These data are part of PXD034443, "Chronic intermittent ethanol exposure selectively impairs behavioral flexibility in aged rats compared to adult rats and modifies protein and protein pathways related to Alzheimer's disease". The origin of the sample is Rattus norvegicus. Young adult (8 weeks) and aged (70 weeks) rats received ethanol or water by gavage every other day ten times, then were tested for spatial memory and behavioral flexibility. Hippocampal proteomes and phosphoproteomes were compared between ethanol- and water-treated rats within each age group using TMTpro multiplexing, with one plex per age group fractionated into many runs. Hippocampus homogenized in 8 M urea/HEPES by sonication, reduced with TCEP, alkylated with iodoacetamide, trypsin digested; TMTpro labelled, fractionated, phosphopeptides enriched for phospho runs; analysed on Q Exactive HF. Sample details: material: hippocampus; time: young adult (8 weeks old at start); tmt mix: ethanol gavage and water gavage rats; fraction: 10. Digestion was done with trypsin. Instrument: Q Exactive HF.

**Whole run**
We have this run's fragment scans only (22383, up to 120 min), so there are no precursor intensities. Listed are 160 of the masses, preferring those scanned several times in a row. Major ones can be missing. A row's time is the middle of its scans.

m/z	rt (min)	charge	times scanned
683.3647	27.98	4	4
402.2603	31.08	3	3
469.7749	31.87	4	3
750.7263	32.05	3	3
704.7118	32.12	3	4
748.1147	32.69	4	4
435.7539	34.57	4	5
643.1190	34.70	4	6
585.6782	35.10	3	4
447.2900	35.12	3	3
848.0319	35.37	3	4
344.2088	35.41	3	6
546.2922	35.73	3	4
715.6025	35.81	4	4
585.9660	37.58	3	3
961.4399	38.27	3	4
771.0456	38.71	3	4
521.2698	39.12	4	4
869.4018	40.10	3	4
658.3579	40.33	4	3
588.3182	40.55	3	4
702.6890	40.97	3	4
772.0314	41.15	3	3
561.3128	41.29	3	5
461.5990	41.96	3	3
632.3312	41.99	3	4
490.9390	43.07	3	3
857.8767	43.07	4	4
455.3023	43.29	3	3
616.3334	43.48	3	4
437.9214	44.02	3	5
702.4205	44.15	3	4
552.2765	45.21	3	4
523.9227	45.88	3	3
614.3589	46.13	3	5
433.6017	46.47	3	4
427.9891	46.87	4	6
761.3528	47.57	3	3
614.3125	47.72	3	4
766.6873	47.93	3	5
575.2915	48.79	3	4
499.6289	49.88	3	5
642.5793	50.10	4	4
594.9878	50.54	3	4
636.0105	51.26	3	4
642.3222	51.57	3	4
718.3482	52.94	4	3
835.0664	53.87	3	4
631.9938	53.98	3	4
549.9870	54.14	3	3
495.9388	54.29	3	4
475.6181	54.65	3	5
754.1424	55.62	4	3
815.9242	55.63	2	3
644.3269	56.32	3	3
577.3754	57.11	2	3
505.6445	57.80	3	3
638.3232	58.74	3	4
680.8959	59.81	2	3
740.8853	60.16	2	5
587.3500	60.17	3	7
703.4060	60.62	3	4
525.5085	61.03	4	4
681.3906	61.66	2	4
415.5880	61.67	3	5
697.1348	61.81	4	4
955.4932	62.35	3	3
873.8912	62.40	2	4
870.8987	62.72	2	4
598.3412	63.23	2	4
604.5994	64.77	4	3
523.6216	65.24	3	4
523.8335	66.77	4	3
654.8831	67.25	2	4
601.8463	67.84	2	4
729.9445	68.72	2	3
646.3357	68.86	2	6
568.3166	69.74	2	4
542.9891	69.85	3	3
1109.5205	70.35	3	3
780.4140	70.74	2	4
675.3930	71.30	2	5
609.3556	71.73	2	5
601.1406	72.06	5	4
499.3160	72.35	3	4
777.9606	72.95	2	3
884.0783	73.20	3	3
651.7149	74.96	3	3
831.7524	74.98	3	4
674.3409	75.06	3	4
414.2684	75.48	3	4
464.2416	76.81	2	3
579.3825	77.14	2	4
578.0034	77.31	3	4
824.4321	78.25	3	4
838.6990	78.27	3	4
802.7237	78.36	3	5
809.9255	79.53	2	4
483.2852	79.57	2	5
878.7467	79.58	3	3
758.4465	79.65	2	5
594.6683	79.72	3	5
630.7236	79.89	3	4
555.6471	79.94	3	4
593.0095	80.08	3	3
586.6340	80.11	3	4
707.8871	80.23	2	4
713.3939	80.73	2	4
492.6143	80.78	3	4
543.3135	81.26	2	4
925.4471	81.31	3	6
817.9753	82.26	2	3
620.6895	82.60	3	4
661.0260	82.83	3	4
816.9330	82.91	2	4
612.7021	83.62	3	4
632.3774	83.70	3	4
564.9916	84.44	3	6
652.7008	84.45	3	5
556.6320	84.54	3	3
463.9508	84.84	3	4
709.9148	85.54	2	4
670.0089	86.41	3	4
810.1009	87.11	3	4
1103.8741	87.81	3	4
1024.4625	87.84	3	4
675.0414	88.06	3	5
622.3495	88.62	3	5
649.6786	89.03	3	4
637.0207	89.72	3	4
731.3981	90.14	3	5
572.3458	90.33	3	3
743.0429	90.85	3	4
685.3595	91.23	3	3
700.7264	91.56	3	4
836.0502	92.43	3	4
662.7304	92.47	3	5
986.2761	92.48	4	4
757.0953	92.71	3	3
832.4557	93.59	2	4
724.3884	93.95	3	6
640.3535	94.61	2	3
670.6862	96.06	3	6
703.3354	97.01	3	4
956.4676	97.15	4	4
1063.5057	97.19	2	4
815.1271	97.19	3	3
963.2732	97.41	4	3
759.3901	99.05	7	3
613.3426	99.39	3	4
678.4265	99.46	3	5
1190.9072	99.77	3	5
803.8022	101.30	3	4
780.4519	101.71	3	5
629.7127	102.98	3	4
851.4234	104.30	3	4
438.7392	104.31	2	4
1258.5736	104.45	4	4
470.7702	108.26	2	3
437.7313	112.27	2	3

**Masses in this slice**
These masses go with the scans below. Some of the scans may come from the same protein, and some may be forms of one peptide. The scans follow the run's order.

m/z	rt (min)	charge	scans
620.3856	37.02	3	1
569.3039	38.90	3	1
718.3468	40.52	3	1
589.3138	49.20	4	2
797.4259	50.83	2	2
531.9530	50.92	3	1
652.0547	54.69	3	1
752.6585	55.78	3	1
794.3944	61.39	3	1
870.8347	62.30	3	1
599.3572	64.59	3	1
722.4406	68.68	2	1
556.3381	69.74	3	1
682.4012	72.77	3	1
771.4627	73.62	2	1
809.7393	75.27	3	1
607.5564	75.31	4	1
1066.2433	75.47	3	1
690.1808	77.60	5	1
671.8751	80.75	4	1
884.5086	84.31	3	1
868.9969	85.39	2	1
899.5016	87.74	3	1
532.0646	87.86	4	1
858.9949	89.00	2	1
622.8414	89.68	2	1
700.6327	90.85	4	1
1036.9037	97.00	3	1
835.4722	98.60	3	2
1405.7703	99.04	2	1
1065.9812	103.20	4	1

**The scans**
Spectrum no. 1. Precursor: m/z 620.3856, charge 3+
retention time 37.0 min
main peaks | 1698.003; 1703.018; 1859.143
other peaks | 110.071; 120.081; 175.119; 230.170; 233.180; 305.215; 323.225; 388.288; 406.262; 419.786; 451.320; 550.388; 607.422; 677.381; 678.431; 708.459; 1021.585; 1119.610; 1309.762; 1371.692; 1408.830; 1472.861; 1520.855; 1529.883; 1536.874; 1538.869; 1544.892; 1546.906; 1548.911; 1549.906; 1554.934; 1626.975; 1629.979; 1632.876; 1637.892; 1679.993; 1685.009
Peaks accounted for:
1859.143 → p
1021.585 → y7
451.320 → y1
305.215 → tag ion
708.459 → y4
1408.830 → b8
550.388 → y2
419.786 → b2(2+)
1309.762 → b7
406.262 → b1
Candidates, best first:
* [TMTpro]-TK[TMTpro]PSEGTVK[TMTpro] | strong
Source protein: Replication factor C subunit 1 (Rfc1, A6JDF1)

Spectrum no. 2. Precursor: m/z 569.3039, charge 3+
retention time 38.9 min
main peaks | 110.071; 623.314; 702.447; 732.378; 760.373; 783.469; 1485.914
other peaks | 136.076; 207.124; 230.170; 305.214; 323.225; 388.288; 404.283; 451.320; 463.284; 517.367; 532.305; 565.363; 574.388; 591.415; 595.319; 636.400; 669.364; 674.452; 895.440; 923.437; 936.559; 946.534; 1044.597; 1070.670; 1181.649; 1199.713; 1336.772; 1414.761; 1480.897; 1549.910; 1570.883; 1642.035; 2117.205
Peaks accounted for:
110.071 → imm(H)
623.314 → b3
760.373 → b4
732.378 → a4
783.469 → y4
636.400 → y3
136.076 → imm(Y)
565.363 → y2
923.437 → b5
305.214 → tag ion
451.320 → y1
895.440 → a5
595.319 → a3
463.284 → b2
946.534 → y5
Candidates, best first:
* [TMTpro]-GTC[Carbamidomethyl]HYFANK[TMTpro] | very strong
Source protein: Collagen type IV alpha 2 chain (Col4a2, F1M6Q3)

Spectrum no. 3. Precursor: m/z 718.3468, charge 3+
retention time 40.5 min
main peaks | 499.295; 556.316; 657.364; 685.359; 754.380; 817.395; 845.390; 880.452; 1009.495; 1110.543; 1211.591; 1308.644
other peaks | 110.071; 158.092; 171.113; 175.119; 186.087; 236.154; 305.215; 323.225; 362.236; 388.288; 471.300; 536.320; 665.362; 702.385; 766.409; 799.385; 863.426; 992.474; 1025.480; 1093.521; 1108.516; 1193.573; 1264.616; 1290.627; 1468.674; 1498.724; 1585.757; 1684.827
Peaks accounted for:
685.359 → b4
845.390 → b5
1308.644 → y11
1110.543 → y9
817.395 → a5
499.295 → b2
556.316 → b3
1009.495 → y8
880.452 → y7
1211.591 → y10
657.364 → a4
766.409 → y6
1290.627 → y11-H2O
110.071 → imm(H)
536.320 → y4
175.119 → y1
1025.480 → b7-H2O
362.236 → b1
1468.674 → y12
665.362 → y5
471.300 → a2
1193.573 → y10-H2O
863.426 → y7-NH3
305.215 → tag ion
992.474 → y8-NH3
1093.521 → y9-NH3
158.092 → y1-NH3
Candidates, best first:
* [TMTpro]-GHGEC[Carbamidomethyl]PTTENTETFIR | very strong
Source protein: mRNA-capping enzyme (Rngtt, A6IIL7)

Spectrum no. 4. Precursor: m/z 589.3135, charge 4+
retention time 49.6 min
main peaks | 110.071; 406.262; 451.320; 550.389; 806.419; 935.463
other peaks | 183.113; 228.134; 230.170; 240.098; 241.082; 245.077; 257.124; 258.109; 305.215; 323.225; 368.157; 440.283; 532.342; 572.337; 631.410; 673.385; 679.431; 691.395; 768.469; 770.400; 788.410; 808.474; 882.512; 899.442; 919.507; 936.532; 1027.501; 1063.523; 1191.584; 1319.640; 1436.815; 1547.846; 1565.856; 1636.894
Peaks accounted for:
451.320 → y1
406.262 → b1
550.389 → y2
806.419 → b5
935.463 → b6
240.098 → internal EQ-H2O
808.474 → y4
679.431 → y3
1063.523 → b7
572.337 → b3-H2O
691.395 → b4
1191.584 → b8
257.124 → internal QQ
1319.640 → b9
673.385 → b4-H2O
258.109 → internal EQ
936.532 → y5
305.215 → tag ion
245.077 → internal DE
228.134 → internal QV
788.410 → b5-H2O
919.507 → y5-NH3
Candidates, best first:
* [TMTpro]-TPSTDEQQQVQEEVK[TMTpro] | very strong
Source protein: Small membrane A-kinase anchor protein (C9h2orf88, A0ABK0LCK5)

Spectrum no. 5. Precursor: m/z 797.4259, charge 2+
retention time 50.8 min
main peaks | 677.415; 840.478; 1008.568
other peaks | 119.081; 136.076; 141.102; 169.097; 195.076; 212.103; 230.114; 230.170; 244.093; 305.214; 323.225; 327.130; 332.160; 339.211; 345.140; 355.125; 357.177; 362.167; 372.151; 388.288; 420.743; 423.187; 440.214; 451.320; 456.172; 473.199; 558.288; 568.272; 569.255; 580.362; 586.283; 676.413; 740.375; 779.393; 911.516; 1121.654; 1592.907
Peaks accounted for:
677.415 → y3
1008.568 → y6
840.478 → y4
230.114 → b2
451.320 → y1
244.093 → internal QD
473.199 → b4
345.140 → b3
169.097 → internal PA
911.516 → y5
586.283 → b5
332.160 → internal PAY
580.362 → y2
305.214 → tag ion
568.272 → b5-H2O
357.177 → internal DQL
558.288 → a5
372.151 → internal QDQ
456.172 → b4-NH3
569.255 → b5-NH3
141.102 → internal PA-CO
1121.654 → y7
136.076 → imm(Y)
212.103 → b2-H2O
327.130 → b3-H2O
Candidates, best first:
* TQDQLPAYPEK[TMTpro] | very strong
Source protein: Trafficking protein particle complex subunit 8 (Trappc8, F1M9W9)

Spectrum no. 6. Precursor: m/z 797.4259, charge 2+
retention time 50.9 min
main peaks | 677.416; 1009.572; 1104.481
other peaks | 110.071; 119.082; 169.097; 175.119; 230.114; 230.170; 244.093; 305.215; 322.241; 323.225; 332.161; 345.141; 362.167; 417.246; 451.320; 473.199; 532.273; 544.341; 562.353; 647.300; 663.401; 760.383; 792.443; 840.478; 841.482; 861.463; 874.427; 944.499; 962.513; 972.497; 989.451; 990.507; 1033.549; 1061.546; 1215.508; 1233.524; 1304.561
Same precursor as scan 5 and at about the same time. Recurring here: scan 5's b2, b3, b4, y1, y3 and y4.
Peaks accounted for:
677.416 → y3
451.320 → y1
230.114 → b2
345.141 → b3
473.199 → b4
305.215 → tag ion
562.353 → y2-H2O
840.478 → y4
332.161 → internal PAY
Candidates, best first:
* TQDQLPAYPEK[TMTpro] | very strong
Source protein: Trafficking protein particle complex subunit 8 (Trappc8, F1M9W9)

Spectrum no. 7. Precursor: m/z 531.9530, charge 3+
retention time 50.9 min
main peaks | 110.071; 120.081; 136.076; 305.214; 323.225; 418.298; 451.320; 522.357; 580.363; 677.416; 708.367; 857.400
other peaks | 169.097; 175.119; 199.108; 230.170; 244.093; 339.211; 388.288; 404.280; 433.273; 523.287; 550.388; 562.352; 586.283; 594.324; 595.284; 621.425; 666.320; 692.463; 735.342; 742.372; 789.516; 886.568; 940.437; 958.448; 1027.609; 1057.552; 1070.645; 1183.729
Same neutral mass as scan 5, at another charge and at about the same time. Recurring here: scan 5's b5, y1, y2 and y3.
Peaks accounted for:
451.320 → y1
136.076 → imm(Y)
677.416 → y3
580.363 → y2
305.214 → tag ion
339.211 → y3(2+)
586.283 → b5
562.352 → y2-H2O
Candidates, best first:
* TQDQLPAYPEK[TMTpro] | moderate
Source protein: Trafficking protein particle complex subunit 8 (Trappc8, F1M9W9), if the peptide is right

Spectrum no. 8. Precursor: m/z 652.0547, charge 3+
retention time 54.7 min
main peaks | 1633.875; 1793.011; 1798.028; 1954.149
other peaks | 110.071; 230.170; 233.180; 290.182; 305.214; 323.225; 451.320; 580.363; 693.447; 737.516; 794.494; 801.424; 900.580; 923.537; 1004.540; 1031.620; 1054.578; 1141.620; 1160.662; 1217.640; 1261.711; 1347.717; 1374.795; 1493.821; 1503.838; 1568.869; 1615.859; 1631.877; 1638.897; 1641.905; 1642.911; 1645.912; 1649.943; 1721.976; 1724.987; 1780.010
Peaks accounted for:
1954.149 → p
1261.711 → b5
451.320 → y1
1160.662 → b4
1503.838 → b7
580.363 → y2
794.494 → y4
305.214 → tag ion
693.447 → y3
737.516 → b1
1374.795 → b6
923.537 → y5
1217.640 → y7
1054.578 → y6
1031.620 → b3
900.580 → b2
Candidates, best first:
* [TMTpro]-K[TMTpro]YMETIEK[TMTpro] | very strong
Source protein: Protein phosphatase 1 regulatory subunit 21 (Ppp1r21, F1LYZ8)

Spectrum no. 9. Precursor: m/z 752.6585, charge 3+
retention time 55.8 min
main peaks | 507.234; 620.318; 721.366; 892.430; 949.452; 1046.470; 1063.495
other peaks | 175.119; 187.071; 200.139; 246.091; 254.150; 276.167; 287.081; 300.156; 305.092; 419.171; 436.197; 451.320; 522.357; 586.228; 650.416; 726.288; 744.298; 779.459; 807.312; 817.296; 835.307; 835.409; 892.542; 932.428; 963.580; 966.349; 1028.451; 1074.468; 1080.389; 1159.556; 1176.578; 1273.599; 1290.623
Peaks accounted for:
1063.495 → y10
949.452 → y9
507.234 → y4
620.318 → y5
1046.470 → y10-NH3
721.366 → y6
892.430 → y8
835.307 → b8
835.409 → y7
436.197 → y3
175.119 → y1
1176.578 → y11
817.296 → b8-H2O
1080.389 → b10
187.071 → b2
932.428 → y9-NH3
966.349 → b9
1290.623 → y12
1159.556 → y11-NH3
276.167 → y2
1273.599 → y12-NH3
305.092 → internal C[Carbamidomethyl]GS
586.228 → b6-H2O
246.091 → internal MN
300.156 → b3
287.081 → internal C[Carbamidomethyl]GS-H2O
419.171 → y3-NH3
807.312 → a8
Candidates, best first:
* EGIC[Carbamidomethyl]GSC[Carbamidomethyl]AMNINGGNTLAC[Carbamidomethyl]TR | very strong
Source protein: Succinate dehydrogenase [ubiquinone] iron-sulfur subunit, mitochondrial (Sdhb, P21913)

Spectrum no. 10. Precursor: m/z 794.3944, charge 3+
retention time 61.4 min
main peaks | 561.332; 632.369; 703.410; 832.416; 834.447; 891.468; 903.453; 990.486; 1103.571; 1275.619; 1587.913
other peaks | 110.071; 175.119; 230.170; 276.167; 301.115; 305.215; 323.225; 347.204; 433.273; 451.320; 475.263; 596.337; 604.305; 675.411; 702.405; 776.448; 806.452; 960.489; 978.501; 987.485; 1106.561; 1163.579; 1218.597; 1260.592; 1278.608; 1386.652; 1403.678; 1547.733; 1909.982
Peaks accounted for:
703.410 → b4
990.486 → y9
632.369 → b3
834.447 → b5
1275.619 → y12
903.453 → y8
561.332 → b2
832.416 → y7
1103.571 → y10
891.468 → b6
604.305 → y5
978.501 → b7
433.273 → b1
1218.597 → y11
475.263 → y4
175.119 → y1
1278.608 → b10
1547.733 → y15
1163.579 → b9
960.489 → b7-H2O
276.167 → y2
305.215 → tag ion
347.204 → y3
301.115 → internal QGN[Deamidated]
1403.678 → y13
675.411 → a4
1386.652 → y13-NH3
1106.561 → b8
1260.592 → b10-H2O
806.452 → a5
Candidates, best first:
* [TMTpro]-QQAAMGSQGN[Deamidated]LSAEVEQATR | very strong
Source protein: V-type proton ATPase subunit G (Atp6v1g2, F7EMR7)

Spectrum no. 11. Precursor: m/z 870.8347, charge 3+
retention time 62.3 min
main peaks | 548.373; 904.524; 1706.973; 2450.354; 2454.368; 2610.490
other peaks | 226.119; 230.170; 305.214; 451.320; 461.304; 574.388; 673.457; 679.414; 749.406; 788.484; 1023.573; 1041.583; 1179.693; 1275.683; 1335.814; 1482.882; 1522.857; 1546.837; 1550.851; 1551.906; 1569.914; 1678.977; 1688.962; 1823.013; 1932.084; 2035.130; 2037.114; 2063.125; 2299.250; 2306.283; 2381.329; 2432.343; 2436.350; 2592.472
Peaks accounted for:
2610.490 → p
904.524 → y5
548.373 → y2
1706.973 → b10
1678.977 → a10
1569.914 → b9
1335.814 → b7
1932.084 → b12
679.414 → y3
788.484 → b5
2063.125 → b13
1823.013 → y10
1688.962 → b10-H2O
1482.882 → b8
1275.683 → y8
461.304 → b2
574.388 → b3
2035.130 → a13
1041.583 → y6
451.320 → y1
673.457 → b4
226.119 → internal PQ
1551.906 → b9-H2O
2037.114 → y12
305.214 → tag ion
Candidates, best first:
* [TMTpro]-GVIVDK[TMTpro]DFSHPQMPK[TMTpro] | very strong
Source protein: T-complex protein 1 subunit epsilon (Cct5, Q68FQ0)

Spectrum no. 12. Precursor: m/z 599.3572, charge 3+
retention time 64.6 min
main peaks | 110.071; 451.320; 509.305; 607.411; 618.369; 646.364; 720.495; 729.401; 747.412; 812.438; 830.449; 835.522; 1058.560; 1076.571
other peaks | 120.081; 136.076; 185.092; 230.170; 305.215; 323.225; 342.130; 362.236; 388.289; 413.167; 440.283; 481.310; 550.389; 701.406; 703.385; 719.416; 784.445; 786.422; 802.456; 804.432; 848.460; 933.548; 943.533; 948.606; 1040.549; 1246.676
Peaks accounted for:
110.071 → imm(H)
607.411 → y3
1076.571 → b7
646.364 → b3
830.449 → b5-H2O
509.305 → b2
451.320 → y1
747.412 → b4
729.401 → b4-H2O
1058.560 → b7-H2O
835.522 → y5
618.369 → a3
720.495 → y4
848.460 → b5
550.389 → y2
305.215 → tag ion
481.310 → a2
362.236 → b1
948.606 → y6
120.081 → imm(F)
719.416 → a4
943.533 → b6-H2O
1246.676 → b9
Candidates, best first:
* [TMTpro]-GFHTTIDIGVK[TMTpro] | very strong
Source protein: Calponin-3 (Cnn3, P37397)

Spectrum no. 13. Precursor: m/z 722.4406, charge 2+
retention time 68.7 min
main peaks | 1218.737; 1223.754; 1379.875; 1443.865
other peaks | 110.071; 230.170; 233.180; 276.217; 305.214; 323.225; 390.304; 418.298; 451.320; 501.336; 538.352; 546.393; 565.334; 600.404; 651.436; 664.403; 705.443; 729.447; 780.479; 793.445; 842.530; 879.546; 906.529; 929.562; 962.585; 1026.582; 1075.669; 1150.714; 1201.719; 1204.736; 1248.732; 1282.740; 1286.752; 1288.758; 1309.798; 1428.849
Peaks accounted for:
1443.865 → p
418.298 → b1
962.585 → y6-CH4SO
538.352 → y2
780.479 → y4
729.447 → b4-CH4SO
451.320 → y1
651.436 → y3
390.304 → a1
305.214 → tag ion
842.530 → b5-CH4SO
879.546 → y5
793.445 → b4
501.336 → b2-CH4SO
565.334 → b2
600.404 → b3-CH4SO
929.562 → b6-CH4SO
906.529 → b5
1026.582 → y6
664.403 → b3
Candidates, best first:
* [TMTpro]-LM[Oxidation]VELSK[TMTpro] | very strong
Source protein: T-complex protein 1 subunit epsilon (Cct5, Q68FQ0)

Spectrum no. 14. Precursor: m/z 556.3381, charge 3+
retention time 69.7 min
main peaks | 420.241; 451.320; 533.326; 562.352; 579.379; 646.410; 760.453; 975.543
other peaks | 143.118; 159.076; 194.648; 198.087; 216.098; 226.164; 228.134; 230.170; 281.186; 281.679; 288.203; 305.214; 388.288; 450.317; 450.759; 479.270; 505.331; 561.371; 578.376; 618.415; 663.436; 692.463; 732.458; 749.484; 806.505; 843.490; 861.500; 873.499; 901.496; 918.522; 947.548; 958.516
Peaks accounted for:
451.320 → y1
646.410 → b3
533.326 → b2
579.379 → y2
975.543 → b7
760.453 → b4
562.352 → y2-NH3
420.241 → b1
843.490 → b5-H2O
281.679 → y2-NH3(2+)
216.098 → internal NT
958.516 → b7-NH3
749.484 → y4
198.087 → internal NT-H2O
918.522 → b6
806.505 → y5
305.214 → tag ion
861.500 → b5
692.463 → y3
618.415 → a3
732.458 → y4-NH3
561.371 → y2-H2O
505.331 → a2
901.496 → b6-NH3
159.076 → internal TG
228.134 → internal LN
226.164 → y1(2+)
947.548 → a7
Candidates, best first:
* [TMTpro]-DLLNTGGLQK[TMTpro] | very strong
Source protein: Plakophilin-2 (Pkp2, F1M7L9)

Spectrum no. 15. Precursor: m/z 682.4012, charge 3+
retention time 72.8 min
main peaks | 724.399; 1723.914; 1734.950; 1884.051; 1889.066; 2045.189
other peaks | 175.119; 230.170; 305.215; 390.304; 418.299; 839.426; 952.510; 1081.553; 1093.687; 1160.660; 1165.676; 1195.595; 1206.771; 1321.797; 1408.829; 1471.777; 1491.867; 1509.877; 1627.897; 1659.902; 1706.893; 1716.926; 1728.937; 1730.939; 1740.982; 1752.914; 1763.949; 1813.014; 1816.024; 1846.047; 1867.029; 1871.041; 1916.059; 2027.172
Peaks accounted for:
2045.189 → p
724.399 → y6
1627.897 → y11
175.119 → y1
1093.687 → b4
952.510 → y8
1321.797 → b6
1195.595 → y10
839.426 → y7
418.299 → b1
1509.877 → b8
1491.867 → b8-H2O
305.215 → tag ion
1408.829 → b7
1081.553 → y9
390.304 → a1
1206.771 → b5
Candidates, best first:
* [TMTpro]-IK[TMTpro]NEIDSTLTFR | very strong
Source protein: Succinate dehydrogenase [ubiquinone] iron-sulfur subunit, mitochondrial (Sdhb, P21913)

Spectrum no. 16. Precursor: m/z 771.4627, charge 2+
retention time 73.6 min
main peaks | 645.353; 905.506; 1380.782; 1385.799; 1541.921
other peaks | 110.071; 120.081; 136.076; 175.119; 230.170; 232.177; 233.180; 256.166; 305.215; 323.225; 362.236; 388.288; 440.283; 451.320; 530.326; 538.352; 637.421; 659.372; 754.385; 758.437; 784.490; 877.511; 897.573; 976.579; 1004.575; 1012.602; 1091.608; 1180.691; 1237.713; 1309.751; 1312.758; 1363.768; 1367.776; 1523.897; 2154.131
Peaks accounted for:
1541.921 → p
645.353 → b4
905.506 → b6
538.352 → y2
1004.575 → b7
758.437 → b5
451.320 → y1
784.490 → y4
897.573 → y5
305.215 → tag ion
362.236 → b1
637.421 → y3
1180.691 → y8
120.081 → imm(F)
1091.608 → b8
1012.602 → y6
877.511 → a6
530.326 → b3
440.283 → y5-H2O(2+)
976.579 → a7
Candidates, best first:
* [TMTpro]-GPADIFVSK[TMTpro] | very strong
Source protein: Multiple domain complement regulator 1 (Csmd1, Q45NC2)

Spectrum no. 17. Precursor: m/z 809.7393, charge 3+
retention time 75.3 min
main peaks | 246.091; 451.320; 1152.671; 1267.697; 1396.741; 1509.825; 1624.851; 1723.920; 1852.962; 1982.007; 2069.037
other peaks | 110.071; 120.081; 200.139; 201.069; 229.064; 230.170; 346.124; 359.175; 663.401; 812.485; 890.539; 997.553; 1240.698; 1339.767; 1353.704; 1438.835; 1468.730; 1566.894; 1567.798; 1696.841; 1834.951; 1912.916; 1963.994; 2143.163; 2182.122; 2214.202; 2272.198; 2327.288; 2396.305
Peaks accounted for:
1624.851 → y11
246.091 → b2
2069.037 → y15
1723.920 → y12
1509.825 → y10
1852.962 → y13
1152.671 → y7
1982.007 → y14
1396.741 → y9
451.320 → y1
1267.697 → y8
663.401 → y3
2182.122 → y16
359.175 → b3
229.064 → b2-NH3
1834.951 → y13-H2O
1963.994 → y14-H2O
346.124 → internal SEE
890.539 → y5
Candidates, best first:
* MNLSEEVDLEDYVARPDK[TMTpro] | very strong
Source protein: 26S proteasome regulatory subunit 6B (Psmc4, Q63570)

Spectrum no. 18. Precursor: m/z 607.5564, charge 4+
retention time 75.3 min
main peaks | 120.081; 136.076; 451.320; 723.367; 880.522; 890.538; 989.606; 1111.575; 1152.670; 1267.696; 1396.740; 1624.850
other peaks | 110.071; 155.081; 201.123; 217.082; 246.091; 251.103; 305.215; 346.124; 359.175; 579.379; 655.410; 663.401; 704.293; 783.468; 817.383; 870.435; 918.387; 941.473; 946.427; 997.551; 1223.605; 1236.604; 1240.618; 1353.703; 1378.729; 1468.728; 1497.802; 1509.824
Same neutral mass as scan 17, at another charge and at about the same time. Recurring here: that scan's y1, y3, y5, y7, y8, y9, y10 and y11.
Peaks accounted for:
1267.696 → y8
1396.740 → y9
1152.670 → y7
989.606 → y6
451.320 → y1
890.538 → y5
1624.850 → y11
136.076 → imm(Y)
246.091 → b2
663.401 → y3
1509.824 → y10
201.123 → internal LS
1378.729 → y9-H2O
704.293 → b6
918.387 → b8
359.175 → b3
346.124 → internal SEE
217.082 → internal SE
305.215 → tag ion
Candidates, best first:
* MNLSEEVDLEDYVARPDK[TMTpro] | very strong
Source protein: 26S proteasome regulatory subunit 6B (Psmc4, Q63570)

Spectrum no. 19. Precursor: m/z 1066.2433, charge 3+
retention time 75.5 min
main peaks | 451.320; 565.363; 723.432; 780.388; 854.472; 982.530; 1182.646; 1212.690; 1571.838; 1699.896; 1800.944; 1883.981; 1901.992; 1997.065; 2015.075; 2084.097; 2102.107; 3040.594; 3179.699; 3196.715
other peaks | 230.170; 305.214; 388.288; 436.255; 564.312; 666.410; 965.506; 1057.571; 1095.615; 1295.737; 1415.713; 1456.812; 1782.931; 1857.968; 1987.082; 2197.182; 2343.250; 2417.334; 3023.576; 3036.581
Peaks accounted for:
1571.838 → b8
723.432 → y4
854.472 → y5
780.388 → b4
3196.715 → p
1212.690 → b5
1901.992 → b11
1182.646 → y8
2102.107 → b13
1883.981 → b11-H2O
2084.097 → b13-H2O
982.530 → y6
1800.944 → b10
2015.075 → b12
1699.896 → b9
451.320 → y1
565.363 → y2
1997.065 → b12-H2O
305.214 → tag ion
2197.182 → b14-H2O
1095.615 → y7
2343.250 → b15
436.255 → b1
965.506 → y6-NH3
666.410 → y3
1456.812 → b7
564.312 → b2
2417.334 → y16
1782.931 → b10-H2O
1987.082 → a12
1295.737 → y9
Candidates, best first:
* [TMTpro]-MQTDK[TMTpro]PFDQTTISLQMGTNK[TMTpro] | very strong
Source protein: Calponin-3 (Cnn3, P37397)

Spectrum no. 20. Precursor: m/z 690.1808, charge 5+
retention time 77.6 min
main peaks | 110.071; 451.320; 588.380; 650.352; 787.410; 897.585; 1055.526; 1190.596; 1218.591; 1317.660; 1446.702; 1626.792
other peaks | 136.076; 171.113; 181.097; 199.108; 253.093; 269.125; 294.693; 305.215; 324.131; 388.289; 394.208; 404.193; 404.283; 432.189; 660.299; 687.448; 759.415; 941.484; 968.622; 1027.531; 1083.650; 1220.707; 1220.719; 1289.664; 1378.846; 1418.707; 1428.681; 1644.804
Peaks accounted for:
1446.702 → b10
110.071 → imm(H)
1218.591 → b8
787.410 → b4
451.320 → y1
650.352 → b3
588.380 → y2
1317.660 → b9
1055.526 → b7
1190.596 → a8
1626.792 → b12-H2O
897.585 → y5
687.448 → y3
759.415 → a4
1644.804 → b12
253.093 → internal DH
1289.664 → a9
968.622 → y6
294.693 → y2(2+)
269.125 → internal PGN
305.215 → tag ion
1220.707 → y8
1083.650 → y7
136.076 → imm(Y)
1027.531 → a7
432.189 → internal PGNY
404.283 → b1
1428.681 → b10-H2O
181.097 → internal PT-H2O
660.299 → internal PGNYVE
324.131 → internal HDA
1418.707 → a10
941.484 → b6
199.108 → internal PT
394.208 → b4(2+)
171.113 → internal GL
Candidates, best first:
* [TMTpro]-VMDHPGNYVEPTIVTGLVHDAPIVHK[TMTpro] | very strong
Source protein: Alpha-aminoadipic semialdehyde dehydrogenase (Aldh7a1, Q64057)

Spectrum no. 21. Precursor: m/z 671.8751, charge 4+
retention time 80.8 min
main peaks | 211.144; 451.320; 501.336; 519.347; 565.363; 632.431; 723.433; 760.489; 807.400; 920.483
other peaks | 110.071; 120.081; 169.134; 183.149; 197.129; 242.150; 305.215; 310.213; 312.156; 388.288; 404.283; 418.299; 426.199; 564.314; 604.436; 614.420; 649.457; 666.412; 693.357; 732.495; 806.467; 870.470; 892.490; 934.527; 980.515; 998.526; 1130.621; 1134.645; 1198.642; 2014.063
Peaks accounted for:
760.489 → b4
519.347 → b2
632.431 → b3
723.433 → y4
565.363 → y2
451.320 → y1
501.336 → b2-H2O
418.299 → b1
169.134 → internal PV-CO
614.420 → b3-H2O
870.470 → y5
312.156 → internal PVD
806.467 → y5-CH4SO
305.215 → tag ion
732.495 → a4
666.412 → y3
980.515 → y6-H2O
1198.642 → y8
1134.645 → y8-CH4SO
426.199 → internal PVDN
998.526 → y6
934.527 → y6-CH4SO
242.150 → internal LQ
197.129 → internal PV
604.436 → a3
Candidates, best first:
* [TMTpro]-LTLQPVDNSTISLQM[Oxidation]GTNK[TMTpro] | very strong
Source protein: Calponin-3 (Cnn3, P37397)

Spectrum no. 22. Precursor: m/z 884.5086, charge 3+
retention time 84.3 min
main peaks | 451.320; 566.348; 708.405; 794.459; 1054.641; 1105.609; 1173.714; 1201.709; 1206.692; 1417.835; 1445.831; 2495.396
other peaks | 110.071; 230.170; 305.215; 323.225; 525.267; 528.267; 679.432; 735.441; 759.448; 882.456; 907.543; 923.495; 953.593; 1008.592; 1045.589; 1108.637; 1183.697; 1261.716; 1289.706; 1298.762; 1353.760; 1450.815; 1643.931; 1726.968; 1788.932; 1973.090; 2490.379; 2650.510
Peaks accounted for:
1201.709 → b5
1445.831 → b7
1206.692 → y8
1417.835 → a7
451.320 → y1
1173.714 → a5
794.459 → y4
1054.641 → b4
566.348 → y2
679.432 → y3
1298.762 → b6
907.543 → y5
1008.592 → y6
1450.815 → y10
1973.090 → b12
953.593 → b3
1183.697 → b5-H2O
305.215 → tag ion
1643.931 → b9
528.267 → internal PTTLD
1726.968 → b10-H2O
1353.760 → y9
Candidates, best first:
* [TMTpro]-SK[TMTpro]ETFPFPTTLDIDK[TMTpro] | very strong
Source protein: Small membrane A-kinase anchor protein (C9h2orf88, A0ABK0LCK5)

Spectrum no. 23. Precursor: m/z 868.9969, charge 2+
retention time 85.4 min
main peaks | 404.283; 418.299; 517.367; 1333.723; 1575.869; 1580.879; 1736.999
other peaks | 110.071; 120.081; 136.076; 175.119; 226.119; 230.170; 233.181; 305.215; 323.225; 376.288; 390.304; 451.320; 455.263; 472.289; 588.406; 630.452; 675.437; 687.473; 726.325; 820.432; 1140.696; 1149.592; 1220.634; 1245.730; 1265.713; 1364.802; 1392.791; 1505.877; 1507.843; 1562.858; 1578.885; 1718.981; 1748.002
Peaks accounted for:
1736.999 → p
517.367 → b2
404.283 → b1
1333.723 → y12
305.215 → tag ion
136.076 → imm(Y)
1220.634 → y11
175.119 → y1
376.288 → a1
820.432 → y7
1149.592 → y10
472.289 → y4
1265.713 → b9
588.406 → b3
455.263 → y4-NH3
675.437 → b4
Candidates, best first:
* [TMTpro]-VIASLENYAPLSR | very strong
Source protein: Cytochrome b-c1 complex subunit 2, mitochondrial (Uqcrc2, P32551)

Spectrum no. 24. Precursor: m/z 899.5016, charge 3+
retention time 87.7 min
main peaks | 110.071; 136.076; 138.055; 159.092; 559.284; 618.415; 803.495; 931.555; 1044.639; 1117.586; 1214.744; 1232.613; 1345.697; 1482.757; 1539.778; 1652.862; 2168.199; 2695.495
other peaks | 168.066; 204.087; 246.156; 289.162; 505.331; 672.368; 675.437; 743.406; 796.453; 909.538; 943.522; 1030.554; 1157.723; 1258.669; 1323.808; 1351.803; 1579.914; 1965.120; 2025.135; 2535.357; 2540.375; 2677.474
Peaks accounted for:
1232.613 → y12
931.555 → b6
1345.697 → y13
1539.778 → y15
1117.586 → y11
110.071 → imm(H)
559.284 → y5
1044.639 → b7
803.495 → b5
618.415 → b3
1482.757 → y14
1214.744 → b9
1652.862 → y16
1157.723 → b8
1323.808 → a10
1351.803 → b10
1579.914 → b12
743.406 → y7
2025.135 → b17
1030.554 → y10
505.331 → b2
246.156 → y2
943.522 → y9
675.437 → b4
672.368 → y6
Candidates, best first:
* [TMTpro]-TVLGQQILGHLDSSSLALPSEAR | very strong
Source protein: Plakophilin-2 (Pkp2, F1M7L9)

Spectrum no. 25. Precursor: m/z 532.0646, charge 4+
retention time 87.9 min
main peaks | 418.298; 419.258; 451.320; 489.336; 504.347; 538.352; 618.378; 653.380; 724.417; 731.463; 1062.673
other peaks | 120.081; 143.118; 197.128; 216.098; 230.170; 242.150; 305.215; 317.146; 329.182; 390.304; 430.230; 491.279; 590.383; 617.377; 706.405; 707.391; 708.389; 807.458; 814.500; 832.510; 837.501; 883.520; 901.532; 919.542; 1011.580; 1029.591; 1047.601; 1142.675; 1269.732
Peaks accounted for:
618.378 → b3
419.258 → y5(2+)
653.380 → y3
538.352 → y2
731.463 → b4
451.320 → y1
418.298 → b1
489.336 → b2
724.417 → y4
832.510 → b5
901.532 → b6-H2O
1029.591 → b7-H2O
837.501 → y5
216.098 → internal SQ
814.500 → b5-H2O
242.150 → internal QL
305.215 → tag ion
1047.601 → b7
390.304 → a1
706.405 → y4-H2O
1142.675 → b8-H2O
590.383 → a3
919.542 → b6
329.182 → internal SQL
430.230 → internal LTSQ
317.146 → internal TSQ
707.391 → y4-NH3
Candidates, best first:
* [TMTpro]-IAELTSQLQLADSK[TMTpro] | very strong
Source protein: Protein phosphatase 1 regulatory subunit 21 (Ppp1r21, F1LYZ8)

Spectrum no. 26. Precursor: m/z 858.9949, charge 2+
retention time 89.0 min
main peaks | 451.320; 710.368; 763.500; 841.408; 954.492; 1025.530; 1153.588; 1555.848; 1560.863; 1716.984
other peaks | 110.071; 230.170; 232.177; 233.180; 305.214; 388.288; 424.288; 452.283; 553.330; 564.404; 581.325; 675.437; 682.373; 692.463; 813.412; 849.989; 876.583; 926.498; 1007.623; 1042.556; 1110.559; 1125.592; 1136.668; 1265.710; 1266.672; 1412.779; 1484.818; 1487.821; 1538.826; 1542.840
Peaks accounted for:
1716.984 → p
841.408 → b4
954.492 → b5
1153.588 → b7
763.500 → y4
1025.530 → b6
451.320 → y1
710.368 → b3
564.404 → y2
1266.672 → b8
692.463 → y3
452.283 → b1
581.325 → b2
876.583 → y5
305.214 → tag ion
1007.623 → y6
813.412 → a4
424.288 → a1
1265.710 → y8
1125.592 → a7
926.498 → a5
1136.668 → y7
675.437 → y3-NH3
682.373 → a3
849.989 → p-H2O(2+)
553.330 → a2
Candidates, best first:
* [TMTpro]-FEEMIAQIK[TMTpro] | very strong
Source protein: T-complex protein 1 subunit epsilon (Cct5, Q68FQ0)

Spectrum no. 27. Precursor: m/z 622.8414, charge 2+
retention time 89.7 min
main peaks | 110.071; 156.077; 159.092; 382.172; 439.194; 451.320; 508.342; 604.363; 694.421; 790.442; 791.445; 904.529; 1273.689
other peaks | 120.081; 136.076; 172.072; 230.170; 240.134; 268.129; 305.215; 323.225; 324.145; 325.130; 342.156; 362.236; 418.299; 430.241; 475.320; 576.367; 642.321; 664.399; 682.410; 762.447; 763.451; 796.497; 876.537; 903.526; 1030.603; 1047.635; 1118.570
Peaks accounted for:
156.077 → y1
604.363 → b3
110.071 → imm(H)
159.092 → imm(W)
790.442 → b4
342.156 → y2
475.320 → b2
903.526 → b5
762.447 → a4
305.215 → tag ion
324.145 → y2-H2O
362.236 → b1
576.367 → a3
Candidates, best first:
* [TMTpro]-GIEWLWH | very strong
Source protein: Plakophilin-2 (Pkp2, F1M7L9)

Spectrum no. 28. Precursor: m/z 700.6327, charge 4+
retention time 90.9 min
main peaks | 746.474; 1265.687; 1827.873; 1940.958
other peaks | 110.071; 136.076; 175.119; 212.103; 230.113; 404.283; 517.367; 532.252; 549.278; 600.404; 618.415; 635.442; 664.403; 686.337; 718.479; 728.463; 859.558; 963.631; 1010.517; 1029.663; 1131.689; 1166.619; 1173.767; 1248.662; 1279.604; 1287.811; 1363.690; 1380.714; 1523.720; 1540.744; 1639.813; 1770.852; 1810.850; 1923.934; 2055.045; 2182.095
Peaks accounted for:
1827.873 → y15
1940.958 → y16
1265.687 → y10
746.474 → b4
1540.744 → y12
1639.813 → y13
600.404 → b3-H2O
517.367 → b2
859.558 → b5
1770.852 → y14
404.283 → b1
1010.517 → y8
618.415 → b3
728.463 → b4-H2O
1810.850 → y15-NH3
549.278 → y4
1380.714 → y11
175.119 → y1
110.071 → imm(H)
212.103 → internal PN
1923.934 → y16-NH3
1523.720 → y12-NH3
1029.663 → b7
686.337 → y5
532.252 → y4-NH3
136.076 → imm(Y)
718.479 → a4
1248.662 → y10-NH3
2182.095 → y18
1166.619 → y9
230.113 → internal TQ
1363.690 → y11-NH3
Candidates, best first:
* [TMTpro]-VLTQLLGMVC[Carbamidomethyl]DVRPQVHPNYR | very strong
Source protein: V-type proton ATPase subunit G (Atp6v1g2, F7EMR7)

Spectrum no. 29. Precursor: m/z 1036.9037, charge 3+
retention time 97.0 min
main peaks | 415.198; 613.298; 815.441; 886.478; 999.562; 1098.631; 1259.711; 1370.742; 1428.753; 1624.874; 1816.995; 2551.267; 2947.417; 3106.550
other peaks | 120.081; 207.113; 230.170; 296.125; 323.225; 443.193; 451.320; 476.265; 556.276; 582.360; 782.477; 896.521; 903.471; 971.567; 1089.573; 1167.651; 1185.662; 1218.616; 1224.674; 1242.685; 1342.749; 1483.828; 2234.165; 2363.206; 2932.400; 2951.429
Peaks accounted for:
1624.874 → y15
886.478 → b5
999.562 → b6
1428.753 → y13
1370.742 → b10
1098.631 → b7
815.441 → b4
1483.828 → b11
1089.573 → y10
971.567 → a6
1185.662 → b8
1224.674 → b9-H2O
476.265 → y4
1218.616 → y11
903.471 → y8
1167.651 → b8-H2O
1342.749 → a10
1242.685 → b9
Candidates, best first:
* [TMTpro]-MLHEALVSGQIPVPLESVQALDVAMR picked at isotope +1 | very strong
Source protein: Protein argonaute-1 (Ago1, A0A8I5Y871)

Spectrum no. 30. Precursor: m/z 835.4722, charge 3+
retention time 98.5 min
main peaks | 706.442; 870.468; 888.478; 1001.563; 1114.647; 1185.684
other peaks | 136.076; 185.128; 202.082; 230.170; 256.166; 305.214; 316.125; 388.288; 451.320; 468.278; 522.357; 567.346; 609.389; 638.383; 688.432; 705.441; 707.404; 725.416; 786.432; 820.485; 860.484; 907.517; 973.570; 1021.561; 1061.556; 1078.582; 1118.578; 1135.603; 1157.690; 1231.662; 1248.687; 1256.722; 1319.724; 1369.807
Peaks accounted for:
1001.563 → b6
706.442 → y4
888.478 → b5
1114.647 → b7
1185.684 → b8
870.468 → b5-H2O
725.416 → b4
136.076 → imm(Y)
451.320 → y1
707.404 → b4-H2O
1135.603 → y9
1256.722 → b9
522.357 → y2
820.485 → y5
609.389 → y3
638.383 → b3
907.517 → y6
1118.578 → y9-NH3
1078.582 → y8
567.346 → b2
860.484 → a5
468.278 → b1
1248.687 → y10
688.432 → y4-H2O
1021.561 → y7
1369.807 → b10
185.128 → internal LA
305.214 → tag ion
973.570 → a6
1231.662 → y10-NH3
316.125 → internal NSN
202.082 → internal NS
1319.724 → y11
1061.556 → y8-NH3
256.166 → internal LAA
1157.690 → a8
Candidates, best first:
* [TMTpro]-YVASYLLAALGGNSNPSAK[TMTpro] | very strong
Source protein: Large ribosomal subunit protein P2 (Rplp2, P02401)

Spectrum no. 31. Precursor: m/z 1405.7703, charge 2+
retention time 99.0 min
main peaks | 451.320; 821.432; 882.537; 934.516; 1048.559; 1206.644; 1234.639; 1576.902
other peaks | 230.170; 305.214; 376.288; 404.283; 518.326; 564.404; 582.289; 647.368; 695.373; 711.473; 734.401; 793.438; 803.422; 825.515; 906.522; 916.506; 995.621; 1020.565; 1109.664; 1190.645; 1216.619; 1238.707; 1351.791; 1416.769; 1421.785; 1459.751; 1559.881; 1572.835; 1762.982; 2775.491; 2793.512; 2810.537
Peaks accounted for:
1048.559 → b7
1234.639 → b8
1576.902 → y11
882.537 → y5
451.320 → y1
1206.644 → a8
934.516 → b6
821.432 → b5
404.283 → b1
1109.664 → y7
2810.537 → p
647.368 → b3
564.404 → y2
711.473 → y3
734.401 → b4
1238.707 → y8
995.621 → y6
825.515 → y4
1559.881 → y11-NH3
916.506 → b6-H2O
518.326 → b2
305.214 → tag ion
1351.791 → y9
1020.565 → a7
906.522 → a6
1762.982 → y12
1216.619 → b8-H2O
376.288 → a1
803.422 → b5-H2O
1459.751 → b10
582.289 → internal PQLEN
695.373 → internal PQLENI
1572.835 → b11
793.438 → a5
Candidates, best first:
* [TMTpro]-VNESSLNWPQLENIGNFIK[TMTpro] | very strong
Source protein: Calponin-3 (Cnn3, P37397)

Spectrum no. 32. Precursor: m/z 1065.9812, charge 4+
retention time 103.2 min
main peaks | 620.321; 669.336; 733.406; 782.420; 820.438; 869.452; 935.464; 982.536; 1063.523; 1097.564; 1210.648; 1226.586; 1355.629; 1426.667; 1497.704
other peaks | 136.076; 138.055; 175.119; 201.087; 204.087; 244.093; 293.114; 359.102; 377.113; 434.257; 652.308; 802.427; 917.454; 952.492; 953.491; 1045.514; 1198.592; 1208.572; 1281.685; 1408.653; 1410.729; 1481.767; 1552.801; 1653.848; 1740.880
Peaks accounted for:
669.336 → y5
1063.523 → b7
1226.586 → b8
1355.629 → b9
869.452 → y7
733.406 → b4
1097.564 → y9
782.420 → y6
1426.667 → b10
820.438 → b5
935.464 → b6
1497.704 → b11
982.536 → y8
1210.648 → y10
620.321 → b3
136.076 → imm(Y)
1281.685 → y11
1481.767 → y13
1410.729 → y12
802.427 → b5-H2O
293.114 → internal YE
1552.801 → y14
175.119 → y1
1740.880 → y16
652.308 → y5-NH3
917.454 → b6-H2O
359.102 → internal C[Carbamidomethyl]ES-H2O
201.087 → internal EA
377.113 → internal C[Carbamidomethyl]ES
244.093 → internal DQ
434.257 → b1
1045.514 → b7-H2O
1208.572 → b8-H2O
1198.592 → a8
1408.653 → b10-H2O
1653.848 → y15
Candidates, best first:
* [TMTpro]-EADLSDQYEAAC[Carbamidomethyl]ESAC[Carbamidomethyl]SEAESTAAEALDLSLPSYFR | very strong
Source protein: Disks large-associated protein 4 (Dlgap4, P97839)

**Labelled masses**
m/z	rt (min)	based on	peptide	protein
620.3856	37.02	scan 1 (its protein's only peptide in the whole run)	[TMTpro]-TK[TMTpro]PSEGTVK[TMTpro]	Rfc1 (rests on one peptide)
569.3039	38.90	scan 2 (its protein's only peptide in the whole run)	[TMTpro]-GTC[Carbamidomethyl]HYFANK[TMTpro]	Col4a2 (rests on one peptide)
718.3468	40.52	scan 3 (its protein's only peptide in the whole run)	[TMTpro]-GHGEC[Carbamidomethyl]PTTENTETFIR	Rngtt (rests on one peptide)
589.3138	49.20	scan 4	[TMTpro]-TPSTDEQQQVQEEVK[TMTpro]	C9h2orf88
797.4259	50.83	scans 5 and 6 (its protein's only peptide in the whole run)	TQDQLPAYPEK[TMTpro]	Trappc8 (rests on one peptide)
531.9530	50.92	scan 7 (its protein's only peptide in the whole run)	TQDQLPAYPEK[TMTpro] (uncertain)	Trappc8, if the peptide is right (rests on one peptide)
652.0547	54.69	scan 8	[TMTpro]-K[TMTpro]YMETIEK[TMTpro]	Ppp1r21
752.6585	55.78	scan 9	EGIC[Carbamidomethyl]GSC[Carbamidomethyl]AMNINGGNTLAC[Carbamidomethyl]TR	Sdhb
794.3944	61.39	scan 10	[TMTpro]-QQAAMGSQGN[Deamidated]LSAEVEQATR	Atp6v1g2
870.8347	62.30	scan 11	[TMTpro]-GVIVDK[TMTpro]DFSHPQMPK[TMTpro]	Cct5
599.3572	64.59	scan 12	[TMTpro]-GFHTTIDIGVK[TMTpro]	Cnn3
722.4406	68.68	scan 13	[TMTpro]-LM[Oxidation]VELSK[TMTpro]	Cct5
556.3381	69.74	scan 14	[TMTpro]-DLLNTGGLQK[TMTpro]	Pkp2
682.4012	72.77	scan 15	[TMTpro]-IK[TMTpro]NEIDSTLTFR	Sdhb
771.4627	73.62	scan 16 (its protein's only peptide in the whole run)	[TMTpro]-GPADIFVSK[TMTpro]	Csmd1 (rests on one peptide)
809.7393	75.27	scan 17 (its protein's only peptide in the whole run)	MNLSEEVDLEDYVARPDK[TMTpro]	Psmc4 (rests on one peptide)
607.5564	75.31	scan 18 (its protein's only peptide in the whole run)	MNLSEEVDLEDYVARPDK[TMTpro]	Psmc4 (rests on one peptide)
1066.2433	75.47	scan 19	[TMTpro]-MQTDK[TMTpro]PFDQTTISLQMGTNK[TMTpro]	Cnn3
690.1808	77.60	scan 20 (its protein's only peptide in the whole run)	[TMTpro]-VMDHPGNYVEPTIVTGLVHDAPIVHK[TMTpro]	Aldh7a1 (rests on one peptide)
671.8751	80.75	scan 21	[TMTpro]-LTLQPVDNSTISLQM[Oxidation]GTNK[TMTpro]	Cnn3
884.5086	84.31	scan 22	[TMTpro]-SK[TMTpro]ETFPFPTTLDIDK[TMTpro]	C9h2orf88
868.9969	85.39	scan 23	[TMTpro]-VIASLENYAPLSR	Uqcrc2
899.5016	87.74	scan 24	[TMTpro]-TVLGQQILGHLDSSSLALPSEAR	Pkp2
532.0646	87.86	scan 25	[TMTpro]-IAELTSQLQLADSK[TMTpro]	Ppp1r21
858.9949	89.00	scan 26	[TMTpro]-FEEMIAQIK[TMTpro]	Cct5
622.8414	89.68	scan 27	[TMTpro]-GIEWLWH	Pkp2
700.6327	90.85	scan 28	[TMTpro]-VLTQLLGMVC[Carbamidomethyl]DVRPQVHPNYR	Atp6v1g2
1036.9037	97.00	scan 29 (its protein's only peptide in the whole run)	[TMTpro]-MLHEALVSGQIPVPLESVQALDVAMR picked at isotope +1	Ago1 (rests on one peptide)
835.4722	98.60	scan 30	[TMTpro]-YVASYLLAALGGNSNPSAK[TMTpro]	Rplp2
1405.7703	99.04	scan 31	[TMTpro]-VNESSLNWPQLENIGNFIK[TMTpro]	Cnn3
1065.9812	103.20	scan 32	[TMTpro]-EADLSDQYEAAC[Carbamidomethyl]ESAC[Carbamidomethyl]SEAESTAAEALDLSLPSYFR	Dlgap4

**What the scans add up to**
- Scans 4 and 22: 2 peptides of Small membrane A-kinase anchor protein (C9h2orf88, A0ABK0LCK5). These scans cover residues 6-20 and 38-52 of its 143 residues.
- Scans 8 and 25: 2 peptides of Protein phosphatase 1 regulatory subunit 21 (Ppp1r21, F1LYZ8). These scans cover residues 164-171 and 675-688 of its 780 residues.
- Scans 9 and 15: 2 peptides of Succinate dehydrogenase [ubiquinone] iron-sulfur subunit, mitochondrial (Sdhb, P21913). These scans cover residues 81-92 and 97-117 of its 282 residues.
- Scans 10 and 28: 2 peptides of V-type proton ATPase subunit G (Atp6v1g2, F7EMR7). These scans cover residues 59-78 and 95-115 of its 118 residues.
- Scans 11, 13 and 26: 3 peptides of T-complex protein 1 subunit epsilon (Cct5, Q68FQ0). These scans cover residues 90-96, 227-241 and 285-293 of its 541 residues.
- Scans 12, 19, 21 and 31: 4 peptides of Calponin-3 (Cnn3, P37397). These scans cover residues 73-91, 133-143, 193-212 and 233-251 of its 330 residues.
- Scans 14, 24 and 27: 3 peptides of Plakophilin-2 (Pkp2, F1M7L9). These scans cover residues 15-37, 606-612 and 745-754 of its 814 residues.